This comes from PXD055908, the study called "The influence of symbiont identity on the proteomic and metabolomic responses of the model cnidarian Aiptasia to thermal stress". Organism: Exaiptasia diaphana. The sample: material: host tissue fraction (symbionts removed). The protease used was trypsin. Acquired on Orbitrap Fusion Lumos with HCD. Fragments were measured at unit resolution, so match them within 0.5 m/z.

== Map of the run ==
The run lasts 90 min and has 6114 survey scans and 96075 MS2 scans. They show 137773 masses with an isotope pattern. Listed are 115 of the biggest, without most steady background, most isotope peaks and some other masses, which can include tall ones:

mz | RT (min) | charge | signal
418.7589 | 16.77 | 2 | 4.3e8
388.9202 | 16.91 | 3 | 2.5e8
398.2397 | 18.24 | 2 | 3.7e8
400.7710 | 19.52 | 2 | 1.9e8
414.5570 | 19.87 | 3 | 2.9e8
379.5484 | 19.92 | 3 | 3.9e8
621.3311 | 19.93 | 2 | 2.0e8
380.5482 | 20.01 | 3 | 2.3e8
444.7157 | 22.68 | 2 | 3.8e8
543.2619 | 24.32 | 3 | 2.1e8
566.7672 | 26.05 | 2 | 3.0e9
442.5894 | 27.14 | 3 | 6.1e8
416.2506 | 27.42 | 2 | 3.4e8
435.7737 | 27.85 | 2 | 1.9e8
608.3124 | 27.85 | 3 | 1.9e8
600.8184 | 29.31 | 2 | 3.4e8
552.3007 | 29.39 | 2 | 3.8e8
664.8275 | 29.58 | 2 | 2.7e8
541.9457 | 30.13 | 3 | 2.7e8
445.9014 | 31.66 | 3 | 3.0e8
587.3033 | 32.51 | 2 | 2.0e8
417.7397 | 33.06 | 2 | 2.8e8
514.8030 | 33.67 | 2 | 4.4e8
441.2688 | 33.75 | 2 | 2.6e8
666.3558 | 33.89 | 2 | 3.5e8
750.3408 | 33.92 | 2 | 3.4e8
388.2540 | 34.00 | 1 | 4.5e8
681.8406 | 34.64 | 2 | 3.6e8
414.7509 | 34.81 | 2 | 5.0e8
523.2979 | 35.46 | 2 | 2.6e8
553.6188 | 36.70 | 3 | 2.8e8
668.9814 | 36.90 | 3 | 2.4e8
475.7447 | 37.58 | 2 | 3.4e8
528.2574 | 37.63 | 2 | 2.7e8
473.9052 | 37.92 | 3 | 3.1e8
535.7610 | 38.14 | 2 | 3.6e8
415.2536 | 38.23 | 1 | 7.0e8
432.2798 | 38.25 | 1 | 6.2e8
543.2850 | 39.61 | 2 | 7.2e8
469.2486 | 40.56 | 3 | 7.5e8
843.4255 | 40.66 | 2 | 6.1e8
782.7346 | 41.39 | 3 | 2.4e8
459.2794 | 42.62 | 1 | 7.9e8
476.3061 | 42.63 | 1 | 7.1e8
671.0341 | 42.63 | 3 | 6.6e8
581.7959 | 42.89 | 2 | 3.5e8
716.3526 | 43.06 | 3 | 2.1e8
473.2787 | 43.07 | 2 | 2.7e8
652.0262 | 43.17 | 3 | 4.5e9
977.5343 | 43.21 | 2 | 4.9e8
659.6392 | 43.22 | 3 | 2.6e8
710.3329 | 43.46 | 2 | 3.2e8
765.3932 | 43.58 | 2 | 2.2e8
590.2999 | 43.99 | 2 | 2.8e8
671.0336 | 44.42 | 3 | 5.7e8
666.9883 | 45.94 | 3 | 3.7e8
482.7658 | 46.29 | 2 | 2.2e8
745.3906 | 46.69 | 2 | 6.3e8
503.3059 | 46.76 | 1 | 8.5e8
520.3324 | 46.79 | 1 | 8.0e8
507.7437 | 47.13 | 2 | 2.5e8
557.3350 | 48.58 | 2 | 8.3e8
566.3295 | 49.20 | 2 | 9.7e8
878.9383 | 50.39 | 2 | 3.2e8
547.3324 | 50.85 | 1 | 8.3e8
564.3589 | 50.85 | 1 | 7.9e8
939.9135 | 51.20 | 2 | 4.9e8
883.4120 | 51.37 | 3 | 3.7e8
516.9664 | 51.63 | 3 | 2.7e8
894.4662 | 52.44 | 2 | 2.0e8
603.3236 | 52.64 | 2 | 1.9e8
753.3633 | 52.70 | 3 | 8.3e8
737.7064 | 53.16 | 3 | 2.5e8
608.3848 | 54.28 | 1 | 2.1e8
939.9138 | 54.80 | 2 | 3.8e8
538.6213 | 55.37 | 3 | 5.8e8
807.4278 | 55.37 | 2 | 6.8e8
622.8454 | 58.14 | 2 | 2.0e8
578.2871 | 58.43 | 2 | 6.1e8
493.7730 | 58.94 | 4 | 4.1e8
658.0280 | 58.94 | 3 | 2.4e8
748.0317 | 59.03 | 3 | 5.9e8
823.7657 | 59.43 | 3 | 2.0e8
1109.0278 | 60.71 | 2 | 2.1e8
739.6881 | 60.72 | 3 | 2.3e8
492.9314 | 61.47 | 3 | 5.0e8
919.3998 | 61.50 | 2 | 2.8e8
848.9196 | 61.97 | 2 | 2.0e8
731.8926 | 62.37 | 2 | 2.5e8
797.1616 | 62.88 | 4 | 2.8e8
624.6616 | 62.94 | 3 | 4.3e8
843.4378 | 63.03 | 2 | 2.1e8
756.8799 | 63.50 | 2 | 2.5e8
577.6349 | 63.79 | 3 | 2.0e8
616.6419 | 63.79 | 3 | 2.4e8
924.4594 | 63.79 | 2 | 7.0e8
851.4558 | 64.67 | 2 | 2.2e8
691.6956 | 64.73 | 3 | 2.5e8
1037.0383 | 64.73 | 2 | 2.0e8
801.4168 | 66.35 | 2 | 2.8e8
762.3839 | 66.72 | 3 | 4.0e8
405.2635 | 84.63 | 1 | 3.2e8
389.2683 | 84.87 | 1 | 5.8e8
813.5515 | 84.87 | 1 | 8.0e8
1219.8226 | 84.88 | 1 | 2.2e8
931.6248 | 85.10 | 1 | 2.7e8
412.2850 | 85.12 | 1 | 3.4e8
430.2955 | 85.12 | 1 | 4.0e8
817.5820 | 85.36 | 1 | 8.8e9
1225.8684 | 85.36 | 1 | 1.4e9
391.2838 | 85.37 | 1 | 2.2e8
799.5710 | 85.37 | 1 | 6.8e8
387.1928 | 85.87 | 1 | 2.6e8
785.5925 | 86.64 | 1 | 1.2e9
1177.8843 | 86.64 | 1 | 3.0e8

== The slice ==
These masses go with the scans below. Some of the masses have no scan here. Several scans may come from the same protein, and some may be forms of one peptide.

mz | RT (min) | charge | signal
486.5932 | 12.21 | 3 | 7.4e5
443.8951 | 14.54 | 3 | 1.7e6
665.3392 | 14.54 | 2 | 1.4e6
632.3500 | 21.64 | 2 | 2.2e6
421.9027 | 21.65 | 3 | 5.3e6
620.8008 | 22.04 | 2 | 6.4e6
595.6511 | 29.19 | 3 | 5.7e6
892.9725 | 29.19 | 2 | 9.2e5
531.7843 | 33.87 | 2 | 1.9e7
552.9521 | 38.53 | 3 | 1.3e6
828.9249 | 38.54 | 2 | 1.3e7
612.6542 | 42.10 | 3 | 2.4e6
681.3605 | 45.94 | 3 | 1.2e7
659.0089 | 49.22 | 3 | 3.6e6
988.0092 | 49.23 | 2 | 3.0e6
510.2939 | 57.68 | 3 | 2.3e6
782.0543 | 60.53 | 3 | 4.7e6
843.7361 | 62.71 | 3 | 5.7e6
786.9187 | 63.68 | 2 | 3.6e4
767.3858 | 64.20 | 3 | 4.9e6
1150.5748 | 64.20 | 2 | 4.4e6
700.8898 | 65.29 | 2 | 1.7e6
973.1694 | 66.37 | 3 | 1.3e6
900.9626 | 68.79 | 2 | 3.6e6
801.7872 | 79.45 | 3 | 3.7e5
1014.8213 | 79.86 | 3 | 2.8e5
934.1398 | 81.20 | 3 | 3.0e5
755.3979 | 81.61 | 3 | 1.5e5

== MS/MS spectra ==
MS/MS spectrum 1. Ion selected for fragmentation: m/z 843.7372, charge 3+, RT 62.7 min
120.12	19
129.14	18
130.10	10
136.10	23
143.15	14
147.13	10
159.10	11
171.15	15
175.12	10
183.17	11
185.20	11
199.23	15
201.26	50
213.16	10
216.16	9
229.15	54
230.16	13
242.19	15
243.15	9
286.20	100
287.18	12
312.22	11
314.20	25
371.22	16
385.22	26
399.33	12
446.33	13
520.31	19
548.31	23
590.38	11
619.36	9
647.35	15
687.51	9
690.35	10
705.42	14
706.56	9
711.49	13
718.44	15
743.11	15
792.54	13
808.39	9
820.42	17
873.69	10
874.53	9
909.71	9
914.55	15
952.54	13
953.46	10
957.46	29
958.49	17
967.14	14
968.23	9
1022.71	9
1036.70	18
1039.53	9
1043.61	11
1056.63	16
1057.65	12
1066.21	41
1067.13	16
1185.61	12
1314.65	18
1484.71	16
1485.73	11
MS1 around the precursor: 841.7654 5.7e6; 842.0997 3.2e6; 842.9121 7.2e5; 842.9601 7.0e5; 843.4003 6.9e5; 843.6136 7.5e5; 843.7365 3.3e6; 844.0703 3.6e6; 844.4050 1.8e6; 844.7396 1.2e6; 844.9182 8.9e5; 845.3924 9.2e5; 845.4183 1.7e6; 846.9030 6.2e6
Candidates, best first:
#1 DLGLPTDAYVAVEEVHDDGSPTTK	near certain
From: 26S proteasome non-ATPase regulatory subunit 7 (A0A913WRM1)
Ion assignments: {"129.14": "y1-H2O", "136.10": "imm Y", "147.13": "y1", "175.12": "y3++", "201.26": "a2", "229.15": "b2", "286.20": "b3", "399.33": "b4", "446.33": "y4", "590.38": "y6", "705.42": "y7", "743.11": "y14++", "792.54": "y15++", "820.42": "y8", "909.71": "y17++", "957.46": "y9", "958.49": "y9 13C", "967.14": "y18++", "1039.53": "y10-NH3", "1056.63": "y10", "1057.65": "y10 13C", "1066.21": "y20++", "1185.61": "y11", "1314.65": "y12", "1484.71": "y14", "1485.73": "y14 13C"}

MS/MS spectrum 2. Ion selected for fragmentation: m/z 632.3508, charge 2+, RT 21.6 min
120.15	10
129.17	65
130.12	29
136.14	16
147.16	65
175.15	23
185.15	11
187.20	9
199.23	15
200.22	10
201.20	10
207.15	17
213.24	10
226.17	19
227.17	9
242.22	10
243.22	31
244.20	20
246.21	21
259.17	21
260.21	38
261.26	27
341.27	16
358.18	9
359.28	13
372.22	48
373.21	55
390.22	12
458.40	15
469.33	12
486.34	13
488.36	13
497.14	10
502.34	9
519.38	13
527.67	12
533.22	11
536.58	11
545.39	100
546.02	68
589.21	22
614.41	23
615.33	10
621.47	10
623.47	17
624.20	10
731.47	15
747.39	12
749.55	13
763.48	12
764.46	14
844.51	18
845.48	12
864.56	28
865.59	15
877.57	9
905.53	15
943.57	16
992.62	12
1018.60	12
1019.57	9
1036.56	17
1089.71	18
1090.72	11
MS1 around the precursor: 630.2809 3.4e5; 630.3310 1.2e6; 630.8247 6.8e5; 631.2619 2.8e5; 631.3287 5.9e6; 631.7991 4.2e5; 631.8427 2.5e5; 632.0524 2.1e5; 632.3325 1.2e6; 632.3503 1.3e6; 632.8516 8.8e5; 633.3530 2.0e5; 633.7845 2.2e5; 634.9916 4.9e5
Candidates, best first:
#1 SSPQDKYVLVK	near certain
From: Calcium-transporting ATPase (A0A913YNT4)
Ion assignments: {"129.17": "y1-H2O", "136.14": "imm Y", "147.16": "y1 or a2", "175.15": "b2", "246.21": "y2", "341.27": "y3-H2O", "359.28": "y3", "372.22": "a4", "458.40": "y4", "497.14": "b5-H2O or y8++", "545.39": "y9++", "621.47": "y5", "623.47": "precursor-H2O++", "749.55": "y6", "864.56": "y7", "865.59": "y7 13C", "905.53": "b8", "992.62": "y8", "1018.60": "b9", "1019.57": "b9 13C", "1089.71": "y9", "1090.72": "y9 13C"}

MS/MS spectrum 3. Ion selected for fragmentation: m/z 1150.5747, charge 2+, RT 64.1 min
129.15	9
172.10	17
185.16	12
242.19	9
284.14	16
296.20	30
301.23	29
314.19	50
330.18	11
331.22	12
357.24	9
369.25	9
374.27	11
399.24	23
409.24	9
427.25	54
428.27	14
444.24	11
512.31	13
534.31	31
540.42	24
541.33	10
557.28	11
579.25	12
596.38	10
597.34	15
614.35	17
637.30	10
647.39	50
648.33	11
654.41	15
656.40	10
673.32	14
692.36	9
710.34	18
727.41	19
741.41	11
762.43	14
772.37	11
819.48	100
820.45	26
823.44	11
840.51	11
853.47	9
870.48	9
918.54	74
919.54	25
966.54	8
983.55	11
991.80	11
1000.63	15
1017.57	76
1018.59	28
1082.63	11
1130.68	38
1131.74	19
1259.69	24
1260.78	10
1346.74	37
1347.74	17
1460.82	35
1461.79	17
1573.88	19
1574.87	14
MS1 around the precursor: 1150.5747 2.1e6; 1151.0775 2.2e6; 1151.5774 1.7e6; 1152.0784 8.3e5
Candidates, best first:
#1 NGEPSEILNSEIVVGDLC(+57.02)QVK	near certain
From: Calcium-transporting ATPase (A0A913YNT4)
Ion assignments: {"129.15": "y1-H2O", "172.10": "b2", "284.14": "b3-NH3", "301.23": "b3", "357.24": "y3-NH3", "374.27": "y3", "534.31": "y4", "596.38": "b6-H2O", "597.34": "b6-NH3", "614.35": "b6", "647.39": "y5", "648.33": "y5 13C", "710.34": "b7-NH3", "727.41": "b7", "762.43": "y6", "819.48": "y7", "820.45": "y7 13C", "823.44": "b8-NH3", "840.51": "b8", "918.54": "y8", "919.54": "y8 13C", "1000.63": "y18++ or y9-NH3", "1017.57": "y9", "1018.59": "y9 13C", "1130.68": "y10", "1131.74": "y10 13C", "1259.69": "y11", "1260.78": "y11 13C", "1346.74": "y12", "1347.74": "y12 13C", "1460.82": "y13", "1461.79": "y13 13C", "1573.88": "y14", "1574.87": "y14 13C"}

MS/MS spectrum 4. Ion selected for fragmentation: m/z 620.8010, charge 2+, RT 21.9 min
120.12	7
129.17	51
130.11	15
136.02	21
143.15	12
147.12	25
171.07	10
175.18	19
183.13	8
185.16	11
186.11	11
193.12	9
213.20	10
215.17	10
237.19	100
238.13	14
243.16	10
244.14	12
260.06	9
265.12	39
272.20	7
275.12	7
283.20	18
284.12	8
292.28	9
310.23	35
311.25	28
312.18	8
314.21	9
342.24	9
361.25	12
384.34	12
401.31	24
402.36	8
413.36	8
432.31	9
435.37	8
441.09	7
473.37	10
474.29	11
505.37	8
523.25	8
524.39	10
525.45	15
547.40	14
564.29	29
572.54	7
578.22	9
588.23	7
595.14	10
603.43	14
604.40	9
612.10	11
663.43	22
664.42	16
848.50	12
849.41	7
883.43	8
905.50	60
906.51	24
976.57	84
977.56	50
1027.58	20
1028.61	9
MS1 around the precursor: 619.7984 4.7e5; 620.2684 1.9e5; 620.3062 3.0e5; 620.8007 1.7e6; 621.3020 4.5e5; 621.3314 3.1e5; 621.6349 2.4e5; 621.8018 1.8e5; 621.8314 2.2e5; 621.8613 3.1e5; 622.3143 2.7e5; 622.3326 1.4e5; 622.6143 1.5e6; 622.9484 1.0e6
Candidates, best first:
#1 TYAGGQVYPER	near certain
From: thioredoxin-dependent peroxiredoxin (A0A913Y539)
Ion assignments: {"136.02": "imm Y", "175.18": "y1", "237.19": "a2", "265.12": "b2", "401.31": "y3", "402.36": "y3 13C", "432.31": "b5-H2O", "564.29": "y4", "578.22": "b6", "612.10": "precursor-H2O++", "663.43": "y5", "848.50": "y7", "849.41": "y7 13C", "905.50": "y8", "906.51": "y8 13C", "976.57": "y9", "977.56": "y9 13C"}

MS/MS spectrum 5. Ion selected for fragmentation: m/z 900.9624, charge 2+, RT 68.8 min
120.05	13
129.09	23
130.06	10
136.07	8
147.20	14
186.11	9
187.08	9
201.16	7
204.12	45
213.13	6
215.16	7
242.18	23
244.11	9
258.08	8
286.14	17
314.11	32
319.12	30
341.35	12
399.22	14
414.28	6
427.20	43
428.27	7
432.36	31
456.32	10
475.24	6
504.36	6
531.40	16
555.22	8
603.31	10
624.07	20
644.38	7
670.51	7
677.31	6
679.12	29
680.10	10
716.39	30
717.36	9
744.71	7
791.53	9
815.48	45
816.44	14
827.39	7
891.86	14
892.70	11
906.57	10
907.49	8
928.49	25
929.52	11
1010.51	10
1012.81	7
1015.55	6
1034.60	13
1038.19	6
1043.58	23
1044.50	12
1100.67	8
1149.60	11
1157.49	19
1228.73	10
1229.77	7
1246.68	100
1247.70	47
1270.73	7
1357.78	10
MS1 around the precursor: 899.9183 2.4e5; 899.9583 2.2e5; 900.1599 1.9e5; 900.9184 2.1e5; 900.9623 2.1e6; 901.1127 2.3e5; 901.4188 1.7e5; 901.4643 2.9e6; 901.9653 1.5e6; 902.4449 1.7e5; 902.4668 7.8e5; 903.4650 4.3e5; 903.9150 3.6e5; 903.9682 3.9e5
Candidates, best first:
#1 C(+39.99)GILQPDKDFLVLDGK	likely
From: Calcium-transporting ATPase (A0A913YNT4), if the peptide is right
Ion assignments: {"120.05": "imm F", "129.09": "y1-H2O", "147.20": "y1", "186.11": "y2-H2O", "187.08": "y2-NH3", "201.16": "b2", "204.12": "y2", "286.14": "a3", "314.11": "b3", "319.12": "y3", "399.22": "a4", "414.28": "y4-H2O", "427.20": "b4", "428.27": "b4 13C", "432.36": "y4", "531.40": "y5", "555.22": "b5", "624.07": "y11++", "644.38": "y6", "744.71": "y13++", "791.53": "y7", "891.86": "precursor-H2O++", "906.57": "y8", "1010.51": "b9", "1034.60": "y9", "1149.60": "y10", "1157.49": "b10", "1228.73": "y11-H2O", "1229.77": "y11-H2O 13C", "1246.68": "y11", "1247.70": "y11 13C", "1270.73": "b11", "1357.78": "y12-NH3"}

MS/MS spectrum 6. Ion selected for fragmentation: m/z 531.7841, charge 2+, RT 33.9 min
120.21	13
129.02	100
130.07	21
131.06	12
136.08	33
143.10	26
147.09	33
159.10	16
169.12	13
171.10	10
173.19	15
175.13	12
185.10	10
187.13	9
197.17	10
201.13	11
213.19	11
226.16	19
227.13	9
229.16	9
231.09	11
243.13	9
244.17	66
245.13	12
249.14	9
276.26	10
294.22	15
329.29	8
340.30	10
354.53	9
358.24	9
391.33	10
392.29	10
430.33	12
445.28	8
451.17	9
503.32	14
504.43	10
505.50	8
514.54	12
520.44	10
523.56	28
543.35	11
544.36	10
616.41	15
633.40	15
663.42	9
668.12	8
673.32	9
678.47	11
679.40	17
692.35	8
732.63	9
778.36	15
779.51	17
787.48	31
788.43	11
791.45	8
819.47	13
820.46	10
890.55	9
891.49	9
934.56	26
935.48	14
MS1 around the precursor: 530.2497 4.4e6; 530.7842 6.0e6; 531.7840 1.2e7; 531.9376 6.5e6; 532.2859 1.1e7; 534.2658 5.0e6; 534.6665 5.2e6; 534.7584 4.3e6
Candidates, best first:
#1 KFDEIWPK	near certain
From: Calcium-transporting ATPase (A0A913YNT4)
Ion assignments: {"120.21": "imm F", "129.02": "y1-H2O", "147.09": "y1", "159.10": "imm W", "244.17": "y2", "276.26": "b2", "391.33": "b3", "430.33": "y3", "503.32": "b4-NH3", "543.35": "y4", "616.41": "b5-NH3", "633.40": "b5", "787.48": "y6", "788.43": "y6 13C", "791.45": "a6", "819.47": "b6", "934.56": "y7", "935.48": "y7 13C"}

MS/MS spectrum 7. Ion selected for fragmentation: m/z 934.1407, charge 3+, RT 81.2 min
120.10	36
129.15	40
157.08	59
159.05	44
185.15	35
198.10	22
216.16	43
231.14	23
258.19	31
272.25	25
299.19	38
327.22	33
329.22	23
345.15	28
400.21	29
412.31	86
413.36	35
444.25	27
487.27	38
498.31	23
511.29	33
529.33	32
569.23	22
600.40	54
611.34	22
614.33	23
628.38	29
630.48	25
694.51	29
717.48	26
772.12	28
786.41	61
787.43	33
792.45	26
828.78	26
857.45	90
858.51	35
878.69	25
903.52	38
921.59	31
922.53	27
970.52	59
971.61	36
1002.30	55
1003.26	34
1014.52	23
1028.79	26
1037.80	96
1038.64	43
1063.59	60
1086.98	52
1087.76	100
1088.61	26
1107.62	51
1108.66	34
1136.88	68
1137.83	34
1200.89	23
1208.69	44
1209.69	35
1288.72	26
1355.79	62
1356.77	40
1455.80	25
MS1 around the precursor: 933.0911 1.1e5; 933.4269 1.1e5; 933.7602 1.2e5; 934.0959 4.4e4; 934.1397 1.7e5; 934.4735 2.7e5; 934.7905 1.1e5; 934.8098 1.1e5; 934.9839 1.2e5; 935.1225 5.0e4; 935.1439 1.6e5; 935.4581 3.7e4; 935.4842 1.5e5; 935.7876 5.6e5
Candidates, best first:
#1 AINTEVVAC(+57.02)SVDSVFTHLAWINTPR	near certain
From: thioredoxin-dependent peroxiredoxin (A0A913Y539)
Ion assignments: {"120.10": "imm F", "157.08": "y1-H2O or a2", "159.05": "imm W", "185.15": "b2", "272.25": "y2", "299.19": "b3", "400.21": "b4", "487.27": "y4", "511.29": "b5-H2O", "529.33": "b5", "600.40": "y5", "611.34": "b6-NH3", "628.38": "b6", "630.48": "b12++", "786.41": "y6", "787.43": "y6 13C", "828.78": "y14++ or y22-H2O+++", "857.45": "y7", "858.51": "y7 13C", "878.69": "y15++", "970.52": "y8", "971.61": "y8 13C", "1002.30": "y17++", "1037.80": "y18++", "1086.98": "y19++", "1107.62": "y9", "1108.66": "y9 13C", "1136.88": "y20++", "1200.89": "y21++", "1208.69": "y10", "1209.69": "y10 13C", "1355.79": "y11", "1356.77": "y11 13C"}

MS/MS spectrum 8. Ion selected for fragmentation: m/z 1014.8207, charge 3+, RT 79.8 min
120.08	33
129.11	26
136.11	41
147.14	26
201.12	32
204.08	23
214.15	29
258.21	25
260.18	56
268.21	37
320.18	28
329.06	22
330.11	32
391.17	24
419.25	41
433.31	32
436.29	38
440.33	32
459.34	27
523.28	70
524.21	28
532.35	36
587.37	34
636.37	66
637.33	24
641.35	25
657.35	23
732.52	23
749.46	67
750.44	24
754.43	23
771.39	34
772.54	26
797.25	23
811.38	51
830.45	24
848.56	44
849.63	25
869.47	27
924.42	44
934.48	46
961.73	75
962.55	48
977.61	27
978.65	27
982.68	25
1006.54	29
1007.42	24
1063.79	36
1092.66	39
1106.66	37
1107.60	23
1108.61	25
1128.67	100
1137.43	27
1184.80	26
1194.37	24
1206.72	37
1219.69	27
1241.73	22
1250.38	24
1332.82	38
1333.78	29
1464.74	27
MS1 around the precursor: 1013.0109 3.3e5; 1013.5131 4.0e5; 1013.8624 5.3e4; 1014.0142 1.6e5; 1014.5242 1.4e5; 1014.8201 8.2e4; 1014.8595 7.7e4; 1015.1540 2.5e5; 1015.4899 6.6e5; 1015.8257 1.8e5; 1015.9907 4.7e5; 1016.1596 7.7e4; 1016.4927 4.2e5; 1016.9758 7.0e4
Candidates, best first:
#1 ITAFVPNDGC(+57.02)LNYIEENDEVLISGFGR	very likely
From: Small ribosomal subunit protein uS12 (A0A913Y6D5)
Ion assignments: {"120.08": "imm F", "136.11": "imm Y", "214.15": "y2-H2O", "258.21": "a3", "268.21": "b3-H2O", "419.25": "y4-NH3", "433.31": "b4", "436.29": "y4", "523.28": "y5", "524.21": "y5 13C", "532.35": "b5", "636.37": "y6", "637.33": "y6 13C", "749.46": "y7", "750.44": "y7 13C", "830.45": "a8 or y8-H2O", "848.56": "y8", "849.63": "y8 13C", "977.61": "y9", "1092.66": "y10", "1206.72": "y11", "1332.82": "b24++", "1464.74": "y13"}

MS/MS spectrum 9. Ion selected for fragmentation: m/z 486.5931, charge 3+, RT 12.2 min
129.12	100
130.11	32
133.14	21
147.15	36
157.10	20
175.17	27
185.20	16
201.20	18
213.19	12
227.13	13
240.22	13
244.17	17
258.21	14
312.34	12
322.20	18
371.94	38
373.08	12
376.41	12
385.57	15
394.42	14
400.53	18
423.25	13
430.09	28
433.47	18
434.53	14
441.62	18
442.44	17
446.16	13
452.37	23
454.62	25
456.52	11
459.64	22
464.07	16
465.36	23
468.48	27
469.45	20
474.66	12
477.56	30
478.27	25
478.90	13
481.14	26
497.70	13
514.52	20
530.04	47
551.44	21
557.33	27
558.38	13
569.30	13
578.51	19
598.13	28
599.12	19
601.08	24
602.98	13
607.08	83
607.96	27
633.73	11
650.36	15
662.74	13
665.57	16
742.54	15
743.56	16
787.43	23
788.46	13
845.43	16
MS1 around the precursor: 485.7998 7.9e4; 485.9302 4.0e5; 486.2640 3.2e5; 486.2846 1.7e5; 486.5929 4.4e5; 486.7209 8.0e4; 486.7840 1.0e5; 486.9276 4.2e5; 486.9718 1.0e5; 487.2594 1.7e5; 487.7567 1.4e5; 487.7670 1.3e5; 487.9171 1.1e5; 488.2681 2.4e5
Candidates, best first:
#1 KEAAPM(+15.99)EKPDVVK	very likely
From: 40S ribosomal protein S15 (A0A913X1H4)
Ion assignments: {"129.12": "y1-H2O", "147.15": "y1", "258.21": "b2", "371.94": "b10+++", "530.04": "y9++", "557.33": "y5 or b10++", "601.08": "y11++", "607.08": "b11++", "665.57": "y12++"}

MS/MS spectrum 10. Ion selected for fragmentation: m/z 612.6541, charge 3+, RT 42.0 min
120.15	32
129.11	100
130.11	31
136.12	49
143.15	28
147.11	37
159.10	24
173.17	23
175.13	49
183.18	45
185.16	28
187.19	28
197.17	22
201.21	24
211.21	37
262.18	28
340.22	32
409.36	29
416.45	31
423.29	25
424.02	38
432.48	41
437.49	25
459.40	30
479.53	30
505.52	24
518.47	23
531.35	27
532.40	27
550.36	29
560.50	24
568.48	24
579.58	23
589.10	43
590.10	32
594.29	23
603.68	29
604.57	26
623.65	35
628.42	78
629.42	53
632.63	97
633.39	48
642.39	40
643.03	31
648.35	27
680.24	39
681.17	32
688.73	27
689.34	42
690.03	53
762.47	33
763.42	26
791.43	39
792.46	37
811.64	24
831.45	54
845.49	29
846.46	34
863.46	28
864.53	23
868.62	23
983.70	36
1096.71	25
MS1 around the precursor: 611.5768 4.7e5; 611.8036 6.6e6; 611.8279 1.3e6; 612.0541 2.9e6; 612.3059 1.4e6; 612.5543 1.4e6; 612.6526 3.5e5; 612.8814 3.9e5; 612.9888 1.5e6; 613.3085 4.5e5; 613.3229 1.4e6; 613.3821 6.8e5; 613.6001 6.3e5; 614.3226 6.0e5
Candidates, best first:
#1 GGVPLEPIIEPDGGKDSR	near certain
From: Calcium-transporting ATPase (A0A913YNT4)
Ion assignments: {"175.13": "y1", "262.18": "y2", "416.45": "y8++", "505.52": "y4", "594.29": "y11++", "642.39": "y12++", "831.45": "y8"}

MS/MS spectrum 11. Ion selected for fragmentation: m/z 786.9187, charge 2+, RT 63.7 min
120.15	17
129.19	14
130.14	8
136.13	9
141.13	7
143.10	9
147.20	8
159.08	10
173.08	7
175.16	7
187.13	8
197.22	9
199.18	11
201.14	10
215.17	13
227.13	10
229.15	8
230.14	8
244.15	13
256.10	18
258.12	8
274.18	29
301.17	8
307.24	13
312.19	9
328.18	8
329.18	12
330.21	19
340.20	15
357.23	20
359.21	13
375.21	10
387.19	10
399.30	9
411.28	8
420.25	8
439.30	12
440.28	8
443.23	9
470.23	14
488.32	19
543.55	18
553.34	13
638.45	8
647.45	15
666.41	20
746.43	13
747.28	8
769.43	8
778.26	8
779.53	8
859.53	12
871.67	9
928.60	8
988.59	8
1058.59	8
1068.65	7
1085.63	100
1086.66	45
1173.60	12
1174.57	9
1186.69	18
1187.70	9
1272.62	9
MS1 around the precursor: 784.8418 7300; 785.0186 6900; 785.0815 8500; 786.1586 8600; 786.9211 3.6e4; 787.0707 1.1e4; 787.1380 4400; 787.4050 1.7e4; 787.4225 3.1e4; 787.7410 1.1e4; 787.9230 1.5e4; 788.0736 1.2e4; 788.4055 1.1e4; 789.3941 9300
Candidates, best first:
#1 ASDLTPELVNILC(+57.02)K	near certain
From: Calcium-transporting ATPase (A0A913YNT4)
Ion assignments: {"129.19": "y1-H2O", "141.13": "b2-H2O", "147.20": "y1", "159.08": "b2", "256.10": "b3-H2O", "274.18": "b3", "307.24": "y2", "359.21": "a4", "387.19": "b4", "420.25": "y3", "470.23": "b5-H2O", "488.32": "b5", "543.55": "y9++", "647.45": "y5", "746.43": "y6", "778.26": "precursor-H2O++", "859.53": "y7", "988.59": "y8", "1068.65": "y9-NH3", "1085.63": "y9", "1086.66": "y9 13C", "1186.69": "y10", "1187.70": "y10 13C"}

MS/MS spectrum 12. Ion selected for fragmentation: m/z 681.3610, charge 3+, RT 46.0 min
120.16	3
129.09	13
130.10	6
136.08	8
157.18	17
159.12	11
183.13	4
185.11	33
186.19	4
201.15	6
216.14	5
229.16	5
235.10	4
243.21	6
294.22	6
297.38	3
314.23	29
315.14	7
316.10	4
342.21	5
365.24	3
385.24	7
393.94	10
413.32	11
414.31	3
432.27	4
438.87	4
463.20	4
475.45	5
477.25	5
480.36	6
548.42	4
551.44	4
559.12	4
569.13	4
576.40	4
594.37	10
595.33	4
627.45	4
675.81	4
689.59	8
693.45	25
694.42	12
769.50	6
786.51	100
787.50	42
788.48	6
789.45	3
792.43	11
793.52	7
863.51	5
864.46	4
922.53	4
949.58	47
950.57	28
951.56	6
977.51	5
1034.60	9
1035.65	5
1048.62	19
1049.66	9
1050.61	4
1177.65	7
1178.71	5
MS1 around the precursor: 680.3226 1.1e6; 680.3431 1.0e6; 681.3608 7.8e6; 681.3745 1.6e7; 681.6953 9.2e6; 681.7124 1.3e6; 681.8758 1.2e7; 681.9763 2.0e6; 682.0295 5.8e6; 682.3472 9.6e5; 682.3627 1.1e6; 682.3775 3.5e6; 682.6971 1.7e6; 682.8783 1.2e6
Candidates, best first:
#1 ISKPAPVWEGNAVVNGEFK	near certain
From: thioredoxin-dependent peroxiredoxin (A0A913Y539)
Ion assignments: {"120.16": "imm F", "129.09": "y1-H2O", "159.12": "imm W", "183.13": "b2-H2O", "201.15": "b2", "294.22": "y2", "432.27": "y8++", "594.37": "y5 or b6", "693.45": "b7 or y6", "792.43": "y7", "793.52": "y7 13C", "863.51": "y8", "977.51": "y9", "1034.60": "y10", "1035.65": "y10 13C", "1048.62": "b10-NH3", "1049.66": "b10-NH3 13C"}

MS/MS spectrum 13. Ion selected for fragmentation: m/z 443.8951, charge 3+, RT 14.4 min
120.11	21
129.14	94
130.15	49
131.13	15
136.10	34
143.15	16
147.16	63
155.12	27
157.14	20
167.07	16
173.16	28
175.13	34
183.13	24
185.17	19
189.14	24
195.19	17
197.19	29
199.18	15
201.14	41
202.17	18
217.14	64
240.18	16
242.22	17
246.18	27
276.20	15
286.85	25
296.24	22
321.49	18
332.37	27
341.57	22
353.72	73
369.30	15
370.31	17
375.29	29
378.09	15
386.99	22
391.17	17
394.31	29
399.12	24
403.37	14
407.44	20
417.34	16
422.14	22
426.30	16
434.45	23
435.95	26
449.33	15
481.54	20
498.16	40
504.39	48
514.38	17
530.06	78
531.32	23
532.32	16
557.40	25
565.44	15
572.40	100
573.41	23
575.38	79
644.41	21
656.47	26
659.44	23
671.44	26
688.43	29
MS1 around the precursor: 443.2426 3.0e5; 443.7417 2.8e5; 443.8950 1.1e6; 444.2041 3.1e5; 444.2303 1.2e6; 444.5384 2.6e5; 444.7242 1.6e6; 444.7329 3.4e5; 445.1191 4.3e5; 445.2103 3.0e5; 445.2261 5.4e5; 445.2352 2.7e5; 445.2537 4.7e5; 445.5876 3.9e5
Candidates, best first:
#1 EAAPM(+15.99)EKPDVVK	near certain
From: 40S ribosomal protein S15 (A0A913X1H4)
Ion assignments: {"129.14": "y1-H2O", "147.16": "y1", "173.16": "a2 or y3++", "183.13": "b2-H2O", "201.14": "b2", "246.18": "y2", "353.72": "y9+++", "369.30": "b4", "435.95": "b8++", "481.54": "y8++", "530.06": "y9++", "557.40": "y5", "565.44": "y10++"}

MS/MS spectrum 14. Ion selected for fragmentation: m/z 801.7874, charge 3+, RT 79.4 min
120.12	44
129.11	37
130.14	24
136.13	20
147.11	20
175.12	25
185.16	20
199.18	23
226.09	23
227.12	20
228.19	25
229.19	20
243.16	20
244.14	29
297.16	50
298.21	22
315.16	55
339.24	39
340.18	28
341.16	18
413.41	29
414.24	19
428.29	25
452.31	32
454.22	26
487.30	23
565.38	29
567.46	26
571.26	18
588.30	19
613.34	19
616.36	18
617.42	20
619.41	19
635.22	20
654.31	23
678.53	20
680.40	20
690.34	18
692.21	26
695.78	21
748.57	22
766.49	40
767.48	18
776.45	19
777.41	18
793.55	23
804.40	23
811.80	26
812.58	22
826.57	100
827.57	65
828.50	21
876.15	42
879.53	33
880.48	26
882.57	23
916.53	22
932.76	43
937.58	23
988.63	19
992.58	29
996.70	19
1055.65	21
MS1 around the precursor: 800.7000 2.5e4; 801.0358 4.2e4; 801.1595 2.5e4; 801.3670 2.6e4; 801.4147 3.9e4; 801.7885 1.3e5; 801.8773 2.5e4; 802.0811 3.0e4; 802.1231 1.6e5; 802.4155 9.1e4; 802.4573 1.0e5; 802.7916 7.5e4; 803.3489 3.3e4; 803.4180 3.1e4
Candidates, best first:
#1 EGQLPQLIILDQTQPLENIIK	near certain
From: ELMO domain-containing protein (A0A913XVP0)
Ion assignments: {"129.11": "y1-H2O", "147.11": "y1", "297.16": "b3-H2O", "315.16": "b3", "428.29": "b4", "487.30": "y4", "616.36": "y5", "766.49": "b7", "767.48": "b7 13C", "826.57": "y7", "827.57": "y7 13C", "876.15": "y15++", "879.53": "b8", "937.58": "y8-NH3", "988.63": "y17++", "992.58": "b9", "1055.65": "y9"}

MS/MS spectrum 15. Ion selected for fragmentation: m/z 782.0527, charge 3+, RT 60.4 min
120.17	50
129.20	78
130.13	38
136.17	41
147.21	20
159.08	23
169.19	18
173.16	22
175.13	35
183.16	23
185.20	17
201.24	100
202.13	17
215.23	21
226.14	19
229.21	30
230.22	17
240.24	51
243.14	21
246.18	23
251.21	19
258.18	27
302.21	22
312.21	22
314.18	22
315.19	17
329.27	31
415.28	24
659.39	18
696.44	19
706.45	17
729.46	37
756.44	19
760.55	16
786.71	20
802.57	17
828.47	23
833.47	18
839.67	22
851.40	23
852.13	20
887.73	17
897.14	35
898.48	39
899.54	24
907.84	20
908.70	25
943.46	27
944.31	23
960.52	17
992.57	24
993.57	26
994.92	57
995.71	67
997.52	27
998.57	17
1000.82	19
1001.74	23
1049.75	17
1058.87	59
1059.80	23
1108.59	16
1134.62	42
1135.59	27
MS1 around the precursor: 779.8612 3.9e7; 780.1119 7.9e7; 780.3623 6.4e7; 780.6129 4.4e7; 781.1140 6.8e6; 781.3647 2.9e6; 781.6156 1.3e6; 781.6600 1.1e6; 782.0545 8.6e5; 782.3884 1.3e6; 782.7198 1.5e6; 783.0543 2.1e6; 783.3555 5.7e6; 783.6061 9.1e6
Candidates, best first: not identified

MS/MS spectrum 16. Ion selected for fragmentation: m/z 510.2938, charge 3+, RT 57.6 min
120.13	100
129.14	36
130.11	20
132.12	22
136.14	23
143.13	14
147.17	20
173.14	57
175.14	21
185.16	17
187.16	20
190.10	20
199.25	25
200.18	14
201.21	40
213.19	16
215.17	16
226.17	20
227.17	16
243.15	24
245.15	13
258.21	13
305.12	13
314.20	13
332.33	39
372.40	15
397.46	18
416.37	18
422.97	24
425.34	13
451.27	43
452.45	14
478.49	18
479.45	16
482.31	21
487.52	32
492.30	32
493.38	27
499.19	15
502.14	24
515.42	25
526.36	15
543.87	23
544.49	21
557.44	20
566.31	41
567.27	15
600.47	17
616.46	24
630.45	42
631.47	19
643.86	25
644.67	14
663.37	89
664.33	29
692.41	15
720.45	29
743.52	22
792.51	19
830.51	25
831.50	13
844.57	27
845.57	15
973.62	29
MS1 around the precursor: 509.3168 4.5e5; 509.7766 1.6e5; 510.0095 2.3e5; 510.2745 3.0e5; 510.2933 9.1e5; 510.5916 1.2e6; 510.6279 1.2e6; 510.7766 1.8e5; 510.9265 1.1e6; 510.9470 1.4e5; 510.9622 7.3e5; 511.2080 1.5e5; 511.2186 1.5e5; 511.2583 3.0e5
Candidates, best first:
#1 NQSLLETLDVLRK	near certain
From: ELMO domain-containing protein (A0A913XVP0)
Ion assignments: {"129.14": "y1-H2O", "147.17": "y1", "215.17": "a2", "226.17": "b2-NH3", "243.15": "b2", "258.21": "y4++", "372.40": "y6++", "416.37": "y3", "422.97": "y7++", "487.52": "y8++", "515.42": "y4", "543.87": "y9++", "557.44": "b10++", "600.47": "y10++", "630.45": "y5", "631.47": "y5 13C", "643.86": "y11++", "743.52": "y6", "844.57": "y7", "845.57": "y7 13C", "973.62": "y8"}

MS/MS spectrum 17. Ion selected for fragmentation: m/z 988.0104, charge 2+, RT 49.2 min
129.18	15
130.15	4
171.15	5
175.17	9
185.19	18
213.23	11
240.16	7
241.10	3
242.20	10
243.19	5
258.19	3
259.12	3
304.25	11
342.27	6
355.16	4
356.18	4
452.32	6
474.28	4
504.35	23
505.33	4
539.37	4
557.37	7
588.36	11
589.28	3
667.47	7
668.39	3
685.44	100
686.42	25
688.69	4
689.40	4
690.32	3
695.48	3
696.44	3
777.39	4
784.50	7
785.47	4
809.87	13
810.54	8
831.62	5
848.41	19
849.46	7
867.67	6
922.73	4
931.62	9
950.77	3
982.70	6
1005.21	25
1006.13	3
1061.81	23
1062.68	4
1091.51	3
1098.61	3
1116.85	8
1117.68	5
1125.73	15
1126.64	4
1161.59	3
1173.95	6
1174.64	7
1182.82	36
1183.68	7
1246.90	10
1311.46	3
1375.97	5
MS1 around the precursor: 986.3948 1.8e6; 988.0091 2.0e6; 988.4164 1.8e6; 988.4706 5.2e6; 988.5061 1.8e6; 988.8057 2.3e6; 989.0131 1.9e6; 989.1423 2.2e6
Candidates, best first:
#1 GIALNSSYASNIVPPQESK	very likely
From: Calcium-transporting ATPase (A0A913YNT4)
Ion assignments: {"129.18": "y1-H2O", "171.15": "b2", "242.20": "b3", "355.16": "b4", "452.32": "b5-NH3", "474.28": "y4-NH3", "539.37": "b6-NH3", "588.36": "y5", "589.28": "y5 13C", "685.44": "y6", "686.42": "y6 13C", "784.50": "y7", "785.47": "y7 13C", "867.67": "y16++", "1098.61": "y10", "1174.64": "b12-NH3"}

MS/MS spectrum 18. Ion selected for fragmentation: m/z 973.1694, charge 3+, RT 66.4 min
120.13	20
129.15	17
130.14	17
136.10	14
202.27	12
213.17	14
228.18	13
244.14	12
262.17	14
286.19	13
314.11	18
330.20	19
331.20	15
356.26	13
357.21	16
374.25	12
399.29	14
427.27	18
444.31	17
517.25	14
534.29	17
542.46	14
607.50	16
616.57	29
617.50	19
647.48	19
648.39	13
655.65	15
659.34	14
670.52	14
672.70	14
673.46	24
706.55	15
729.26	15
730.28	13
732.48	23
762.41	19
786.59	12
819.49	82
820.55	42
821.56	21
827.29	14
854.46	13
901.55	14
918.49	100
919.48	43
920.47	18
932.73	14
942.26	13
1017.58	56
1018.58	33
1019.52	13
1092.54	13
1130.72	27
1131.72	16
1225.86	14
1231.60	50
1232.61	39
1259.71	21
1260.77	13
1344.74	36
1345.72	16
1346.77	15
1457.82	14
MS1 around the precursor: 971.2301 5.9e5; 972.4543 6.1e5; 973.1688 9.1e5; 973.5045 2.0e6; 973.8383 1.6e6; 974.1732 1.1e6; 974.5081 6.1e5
Compared with scan 3, the neutral mass is about 617.35 Da heavier. The peaks in common include that scan's y4, y5, y6, y7, y9, y10, y11 and y12. Moved by the same mass: scan 3's b6 to 1231.60 (b11 here), b7 to 1344.74 (b12 here), b8 to 1457.82 (b13 here).
Candidates, best first:
#1 FTVIRN(+0.98)GEPSEILNSEIVVGDLC(+57.02)QVK	very likely
From: Calcium-transporting ATPase (A0A913YNT4)
Ion assignments: {"120.13": "imm F", "129.15": "y1-H2O", "228.18": "y2-H2O", "330.20": "b3-H2O", "356.26": "y3-H2O", "374.25": "y3", "517.25": "y4-NH3", "534.29": "y4", "616.57": "b11++", "647.48": "y5", "732.48": "b6", "762.41": "y6", "786.59": "b14++", "819.49": "y7", "820.55": "y7 13C", "901.55": "b8-NH3 or y8-NH3", "918.49": "y8 or b8", "942.26": "b17-H2O++", "1017.58": "y9", "1018.58": "y9 13C", "1130.72": "y10", "1131.72": "y10 13C", "1231.60": "b11", "1232.61": "b11 13C", "1259.71": "y11", "1260.77": "y11 13C", "1344.74": "b12", "1345.72": "b12 13C", "1346.77": "y12", "1457.82": "b13"}

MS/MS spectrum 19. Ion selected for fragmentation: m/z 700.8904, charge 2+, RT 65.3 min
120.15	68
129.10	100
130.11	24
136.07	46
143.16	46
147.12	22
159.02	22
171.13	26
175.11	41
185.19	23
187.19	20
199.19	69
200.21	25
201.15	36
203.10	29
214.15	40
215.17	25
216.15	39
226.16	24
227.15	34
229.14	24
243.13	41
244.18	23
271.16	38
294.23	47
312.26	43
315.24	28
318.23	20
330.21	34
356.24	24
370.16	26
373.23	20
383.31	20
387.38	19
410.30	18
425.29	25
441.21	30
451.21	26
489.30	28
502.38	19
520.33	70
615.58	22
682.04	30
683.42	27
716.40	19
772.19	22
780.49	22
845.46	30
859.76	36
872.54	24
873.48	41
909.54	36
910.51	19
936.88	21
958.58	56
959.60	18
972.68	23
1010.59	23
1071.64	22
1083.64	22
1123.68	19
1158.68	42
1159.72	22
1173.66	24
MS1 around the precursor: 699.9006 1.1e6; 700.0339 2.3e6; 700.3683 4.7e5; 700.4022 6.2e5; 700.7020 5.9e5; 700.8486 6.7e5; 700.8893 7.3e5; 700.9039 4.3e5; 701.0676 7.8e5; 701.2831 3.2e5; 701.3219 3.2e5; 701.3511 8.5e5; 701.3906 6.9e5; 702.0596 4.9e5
Against scan 16, this peptide measures about 128.09 Da lighter. The peaks in common include scan 16's b2. Moved by the same mass: scan 16's y4 to 387.38 (y3 here), y5 to 502.38 (y4 here), y7 to 716.40 (y6 here), y8 to 845.46 (y7 here).
Candidates, best first:
#1 NQSLLETLDVLR	near certain
From: ELMO domain-containing protein (A0A913XVP0)
Ion assignments: {"175.11": "y1", "226.16": "b2-NH3", "243.13": "b2", "330.21": "b3", "387.38": "y3", "425.29": "b4-H2O", "502.38": "y4", "716.40": "y6", "845.46": "y7", "958.58": "y8", "959.60": "y8 13C", "1071.64": "y9", "1158.68": "y10", "1159.72": "y10 13C"}

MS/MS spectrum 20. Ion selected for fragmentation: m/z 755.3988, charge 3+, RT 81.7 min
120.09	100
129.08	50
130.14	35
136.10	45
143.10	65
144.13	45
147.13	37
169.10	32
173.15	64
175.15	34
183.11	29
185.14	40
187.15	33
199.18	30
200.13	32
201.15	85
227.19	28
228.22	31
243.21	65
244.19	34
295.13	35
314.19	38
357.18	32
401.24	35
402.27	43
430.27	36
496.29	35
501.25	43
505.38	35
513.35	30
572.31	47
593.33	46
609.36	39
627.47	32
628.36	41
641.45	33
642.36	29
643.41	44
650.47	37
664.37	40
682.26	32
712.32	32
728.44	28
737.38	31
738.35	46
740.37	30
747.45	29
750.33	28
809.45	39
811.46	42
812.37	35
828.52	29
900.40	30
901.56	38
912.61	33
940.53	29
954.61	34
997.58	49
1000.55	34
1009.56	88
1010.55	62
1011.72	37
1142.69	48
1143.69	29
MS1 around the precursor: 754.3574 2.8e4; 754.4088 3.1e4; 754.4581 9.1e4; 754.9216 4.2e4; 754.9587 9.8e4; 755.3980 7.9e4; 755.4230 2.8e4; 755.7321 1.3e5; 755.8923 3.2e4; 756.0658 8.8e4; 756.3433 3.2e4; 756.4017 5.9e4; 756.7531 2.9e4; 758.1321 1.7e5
Candidates, best first:
#1 SILAQLSNIAEDPTFAGEFIK	near certain
From: ELMO domain-containing protein (A0A913XVP0)
Ion assignments: {"120.09": "imm F", "129.08": "y1-H2O", "147.13": "y1", "173.15": "a2", "183.11": "b2-H2O", "201.15": "b2", "314.19": "b3", "513.35": "b5", "593.33": "y5", "627.47": "y11++", "628.36": "b12++", "664.37": "y6", "809.45": "b8-H2O", "811.46": "y7", "912.61": "y8", "940.53": "b9 or y17++", "1009.56": "y9", "1010.55": "y9 13C"}

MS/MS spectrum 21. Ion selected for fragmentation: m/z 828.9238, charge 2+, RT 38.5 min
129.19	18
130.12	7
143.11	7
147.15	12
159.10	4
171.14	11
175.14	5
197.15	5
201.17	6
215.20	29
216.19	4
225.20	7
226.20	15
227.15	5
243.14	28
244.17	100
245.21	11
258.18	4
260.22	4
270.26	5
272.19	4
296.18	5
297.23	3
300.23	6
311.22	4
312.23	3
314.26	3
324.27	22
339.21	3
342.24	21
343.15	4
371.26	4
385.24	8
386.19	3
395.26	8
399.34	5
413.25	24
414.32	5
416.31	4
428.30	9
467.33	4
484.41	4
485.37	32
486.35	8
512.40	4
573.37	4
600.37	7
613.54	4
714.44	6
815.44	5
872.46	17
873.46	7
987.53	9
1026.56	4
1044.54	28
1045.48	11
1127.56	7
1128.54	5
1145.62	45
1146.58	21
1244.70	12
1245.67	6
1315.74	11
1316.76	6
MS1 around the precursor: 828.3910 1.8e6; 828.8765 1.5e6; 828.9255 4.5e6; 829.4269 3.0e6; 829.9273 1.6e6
Candidates, best first:
#1 EIVAVTGDGTNDGPALK	near certain
From: Calcium-transporting ATPase (A0A913YNT4)
Ion assignments: {"129.19": "y1-H2O", "147.15": "y1", "215.20": "a2", "225.20": "b2-H2O", "243.14": "b2", "260.22": "y2", "324.27": "b3-H2O", "342.24": "b3", "385.24": "a4", "395.26": "b4-H2O", "413.25": "b4", "414.32": "b4 13C", "428.30": "y4", "467.33": "y5-H2O", "484.41": "a5", "485.37": "y5", "486.35": "y5 13C", "512.40": "b5", "573.37": "y12++", "600.37": "y6", "714.44": "y7", "815.44": "y8", "872.46": "y9", "873.46": "y9 13C", "987.53": "y10", "1026.56": "y11-H2O", "1044.54": "y11", "1045.48": "y11 13C", "1127.56": "y12-H2O", "1145.62": "y12", "1146.58": "y12 13C", "1244.70": "y13", "1245.67": "y13 13C", "1315.74": "y14", "1316.76": "y14 13C"}

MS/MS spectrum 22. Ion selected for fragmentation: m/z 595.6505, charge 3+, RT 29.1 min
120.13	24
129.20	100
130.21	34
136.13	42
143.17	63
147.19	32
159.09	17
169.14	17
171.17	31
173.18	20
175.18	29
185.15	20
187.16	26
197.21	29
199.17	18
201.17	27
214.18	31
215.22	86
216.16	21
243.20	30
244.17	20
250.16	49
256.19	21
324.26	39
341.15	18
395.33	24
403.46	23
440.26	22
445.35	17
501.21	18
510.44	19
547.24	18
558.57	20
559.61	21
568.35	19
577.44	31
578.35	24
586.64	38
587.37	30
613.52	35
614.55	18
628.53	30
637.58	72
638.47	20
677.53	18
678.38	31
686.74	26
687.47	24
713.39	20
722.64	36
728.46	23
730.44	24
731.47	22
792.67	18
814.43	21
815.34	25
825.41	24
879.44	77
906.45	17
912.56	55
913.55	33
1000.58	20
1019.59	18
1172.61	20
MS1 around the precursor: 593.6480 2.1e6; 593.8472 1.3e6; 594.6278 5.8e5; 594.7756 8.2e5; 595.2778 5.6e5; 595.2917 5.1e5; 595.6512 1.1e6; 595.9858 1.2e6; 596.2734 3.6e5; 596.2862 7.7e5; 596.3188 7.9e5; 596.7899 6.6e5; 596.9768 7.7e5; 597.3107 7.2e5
Compared with scan 21, this peptide measures about 128.10 Da heavier. Shared peaks include scan 21's b2 and y1. Moved by the same mass, divided by the ion's charge: that scan's y5 to 613.52 (y6 here), y6 to 728.46 (y7 here), y9 to 1000.58 (y10 here), y12++ to 637.58 (y13++ here).
Candidates, best first:
#1 EIVAVTGDGTNDGPALKK	near certain
From: Calcium-transporting ATPase (A0A913YNT4)
Ion assignments: {"129.20": "y1-H2O", "147.19": "y1", "215.22": "a2", "243.20": "b2", "324.26": "b3-H2O", "395.33": "b4-H2O", "501.21": "y10++", "558.57": "y11++", "586.64": "y12++ or b12++", "613.52": "y6", "614.55": "y6 13C", "628.53": "y13-H2O++", "637.58": "y13++", "722.64": "y15++", "728.46": "y7", "1000.58": "y10", "1172.61": "b12 or y12"}

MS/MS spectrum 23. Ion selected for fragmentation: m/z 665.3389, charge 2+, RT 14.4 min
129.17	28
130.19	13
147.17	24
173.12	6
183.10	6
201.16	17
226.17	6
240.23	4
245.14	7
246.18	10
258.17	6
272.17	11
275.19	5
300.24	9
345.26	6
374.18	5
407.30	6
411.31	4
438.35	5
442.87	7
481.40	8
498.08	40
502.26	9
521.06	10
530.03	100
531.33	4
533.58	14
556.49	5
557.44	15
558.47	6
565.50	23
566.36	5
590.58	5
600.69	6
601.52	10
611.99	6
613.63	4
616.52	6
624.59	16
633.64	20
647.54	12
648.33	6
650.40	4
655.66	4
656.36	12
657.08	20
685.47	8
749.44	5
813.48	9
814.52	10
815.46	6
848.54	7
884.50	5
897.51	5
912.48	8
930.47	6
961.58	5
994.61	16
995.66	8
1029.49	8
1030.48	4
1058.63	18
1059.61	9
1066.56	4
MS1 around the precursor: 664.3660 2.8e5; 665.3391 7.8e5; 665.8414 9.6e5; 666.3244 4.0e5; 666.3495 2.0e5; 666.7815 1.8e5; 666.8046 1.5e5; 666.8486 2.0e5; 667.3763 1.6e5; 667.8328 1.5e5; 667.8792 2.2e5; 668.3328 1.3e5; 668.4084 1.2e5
The same neutral mass as scan 13, in a different charge state and at about the same time. Recurring here: that scan's b2, y1, y2, y5, y8++, y9++ and y10++.
Candidates, best first:
#1 EAAPM(+15.99)EKPDVVK	near certain
From: 40S ribosomal protein S15 (A0A913X1H4)
Ion assignments: {"129.17": "y1-H2O", "147.17": "y1", "173.12": "a2", "183.10": "b2-H2O", "201.16": "b2", "246.18": "y2", "272.17": "b3", "345.26": "y3", "481.40": "y8++", "521.06": "y9-H2O++", "530.03": "y9++", "557.44": "y5", "558.47": "y5 13C", "565.50": "y10++", "656.36": "precursor-H2O++", "685.47": "y6", "814.52": "y7", "815.46": "y7 13C", "961.58": "y8", "1058.63": "y9", "1059.61": "y9 13C", "1066.56": "b10-H2O"}

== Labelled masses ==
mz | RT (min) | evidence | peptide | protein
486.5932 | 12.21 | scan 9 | KEAAPM(+15.99)EKPDVVK | 40S ribosomal protein S15 (A0A913X1H4)
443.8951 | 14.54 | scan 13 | EAAPM(+15.99)EKPDVVK | 40S ribosomal protein S15 (A0A913X1H4)
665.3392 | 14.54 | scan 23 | EAAPM(+15.99)EKPDVVK | 40S ribosomal protein S15 (A0A913X1H4)
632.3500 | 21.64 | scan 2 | SSPQDKYVLVK | Calcium-transporting ATPase (A0A913YNT4)
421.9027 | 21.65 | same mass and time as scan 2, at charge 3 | SSPQDKYVLVK | Calcium-transporting ATPase (A0A913YNT4)
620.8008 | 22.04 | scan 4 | TYAGGQVYPER | thioredoxin-dependent peroxiredoxin (A0A913Y539)
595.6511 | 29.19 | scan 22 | EIVAVTGDGTNDGPALKK | Calcium-transporting ATPase (A0A913YNT4)
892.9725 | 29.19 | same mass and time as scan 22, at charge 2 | EIVAVTGDGTNDGPALKK | Calcium-transporting ATPase (A0A913YNT4)
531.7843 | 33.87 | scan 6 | KFDEIWPK | Calcium-transporting ATPase (A0A913YNT4)
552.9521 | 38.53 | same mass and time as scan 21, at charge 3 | EIVAVTGDGTNDGPALK | Calcium-transporting ATPase (A0A913YNT4)
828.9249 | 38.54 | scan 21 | EIVAVTGDGTNDGPALK | Calcium-transporting ATPase (A0A913YNT4)
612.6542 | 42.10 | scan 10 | GGVPLEPIIEPDGGKDSR | Calcium-transporting ATPase (A0A913YNT4)
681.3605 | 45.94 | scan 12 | ISKPAPVWEGNAVVNGEFK | thioredoxin-dependent peroxiredoxin (A0A913Y539)
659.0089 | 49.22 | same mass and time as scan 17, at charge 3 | GIALNSSYASNIVPPQESK | Calcium-transporting ATPase (A0A913YNT4)
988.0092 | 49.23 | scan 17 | GIALNSSYASNIVPPQESK | Calcium-transporting ATPase (A0A913YNT4)
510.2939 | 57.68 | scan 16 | NQSLLETLDVLRK | ELMO domain-containing protein (A0A913XVP0)
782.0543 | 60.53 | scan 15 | no label | -
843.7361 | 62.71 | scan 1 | DLGLPTDAYVAVEEVHDDGSPTTK | 26S proteasome non-ATPase regulatory subunit 7 (A0A913WRM1)
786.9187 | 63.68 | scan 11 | ASDLTPELVNILC(+57.02)K | Calcium-transporting ATPase (A0A913YNT4)
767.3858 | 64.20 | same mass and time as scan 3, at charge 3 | NGEPSEILNSEIVVGDLC(+57.02)QVK | Calcium-transporting ATPase (A0A913YNT4)
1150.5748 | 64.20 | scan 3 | NGEPSEILNSEIVVGDLC(+57.02)QVK | Calcium-transporting ATPase (A0A913YNT4)
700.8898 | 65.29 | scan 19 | NQSLLETLDVLR | ELMO domain-containing protein (A0A913XVP0)
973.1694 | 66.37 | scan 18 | FTVIRN(+0.98)GEPSEILNSEIVVGDLC(+57.02)QVK | Calcium-transporting ATPase (A0A913YNT4)
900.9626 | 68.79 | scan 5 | C(+39.99)GILQPDKDFLVLDGK (uncertain) | Calcium-transporting ATPase (A0A913YNT4), if the peptide is right
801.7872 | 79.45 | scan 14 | EGQLPQLIILDQTQPLENIIK | ELMO domain-containing protein (A0A913XVP0)
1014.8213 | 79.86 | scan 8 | ITAFVPNDGC(+57.02)LNYIEENDEVLISGFGR | Small ribosomal subunit protein uS12 (A0A913Y6D5)
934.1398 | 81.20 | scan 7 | AINTEVVAC(+57.02)SVDSVFTHLAWINTPR | thioredoxin-dependent peroxiredoxin (A0A913Y539)
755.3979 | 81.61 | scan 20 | SILAQLSNIAEDPTFAGEFIK | ELMO domain-containing protein (A0A913XVP0)

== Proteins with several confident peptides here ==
- Scans 2, 3, 6, 10, 11, 17, 18, 21 and 22: 9 peptides of Calcium-transporting ATPase (A0A913YNT4). These scans cover residues 182-207, 474-506, 728-735, 742-752, 764-781 and 1049-1066 of its 1144 residues. Scan 5 may belong here too.
- Scans 4, 7 and 12: 3 peptides of thioredoxin-dependent peroxiredoxin (A0A913Y539). These scans cover residues 31-41, 56-74 and 115-139 of its 252 residues.
- Scans 9, 13 and 23: 2 peptides of 40S ribosomal protein S15 (A0A913X1H4). These scans cover residues 66-78 of its 146 residues.
- Scans 14, 16, 19 and 20: 4 peptides of ELMO domain-containing protein (A0A913XVP0). These scans cover residues 13-33, 99-119 and 304-316 of its 703 residues.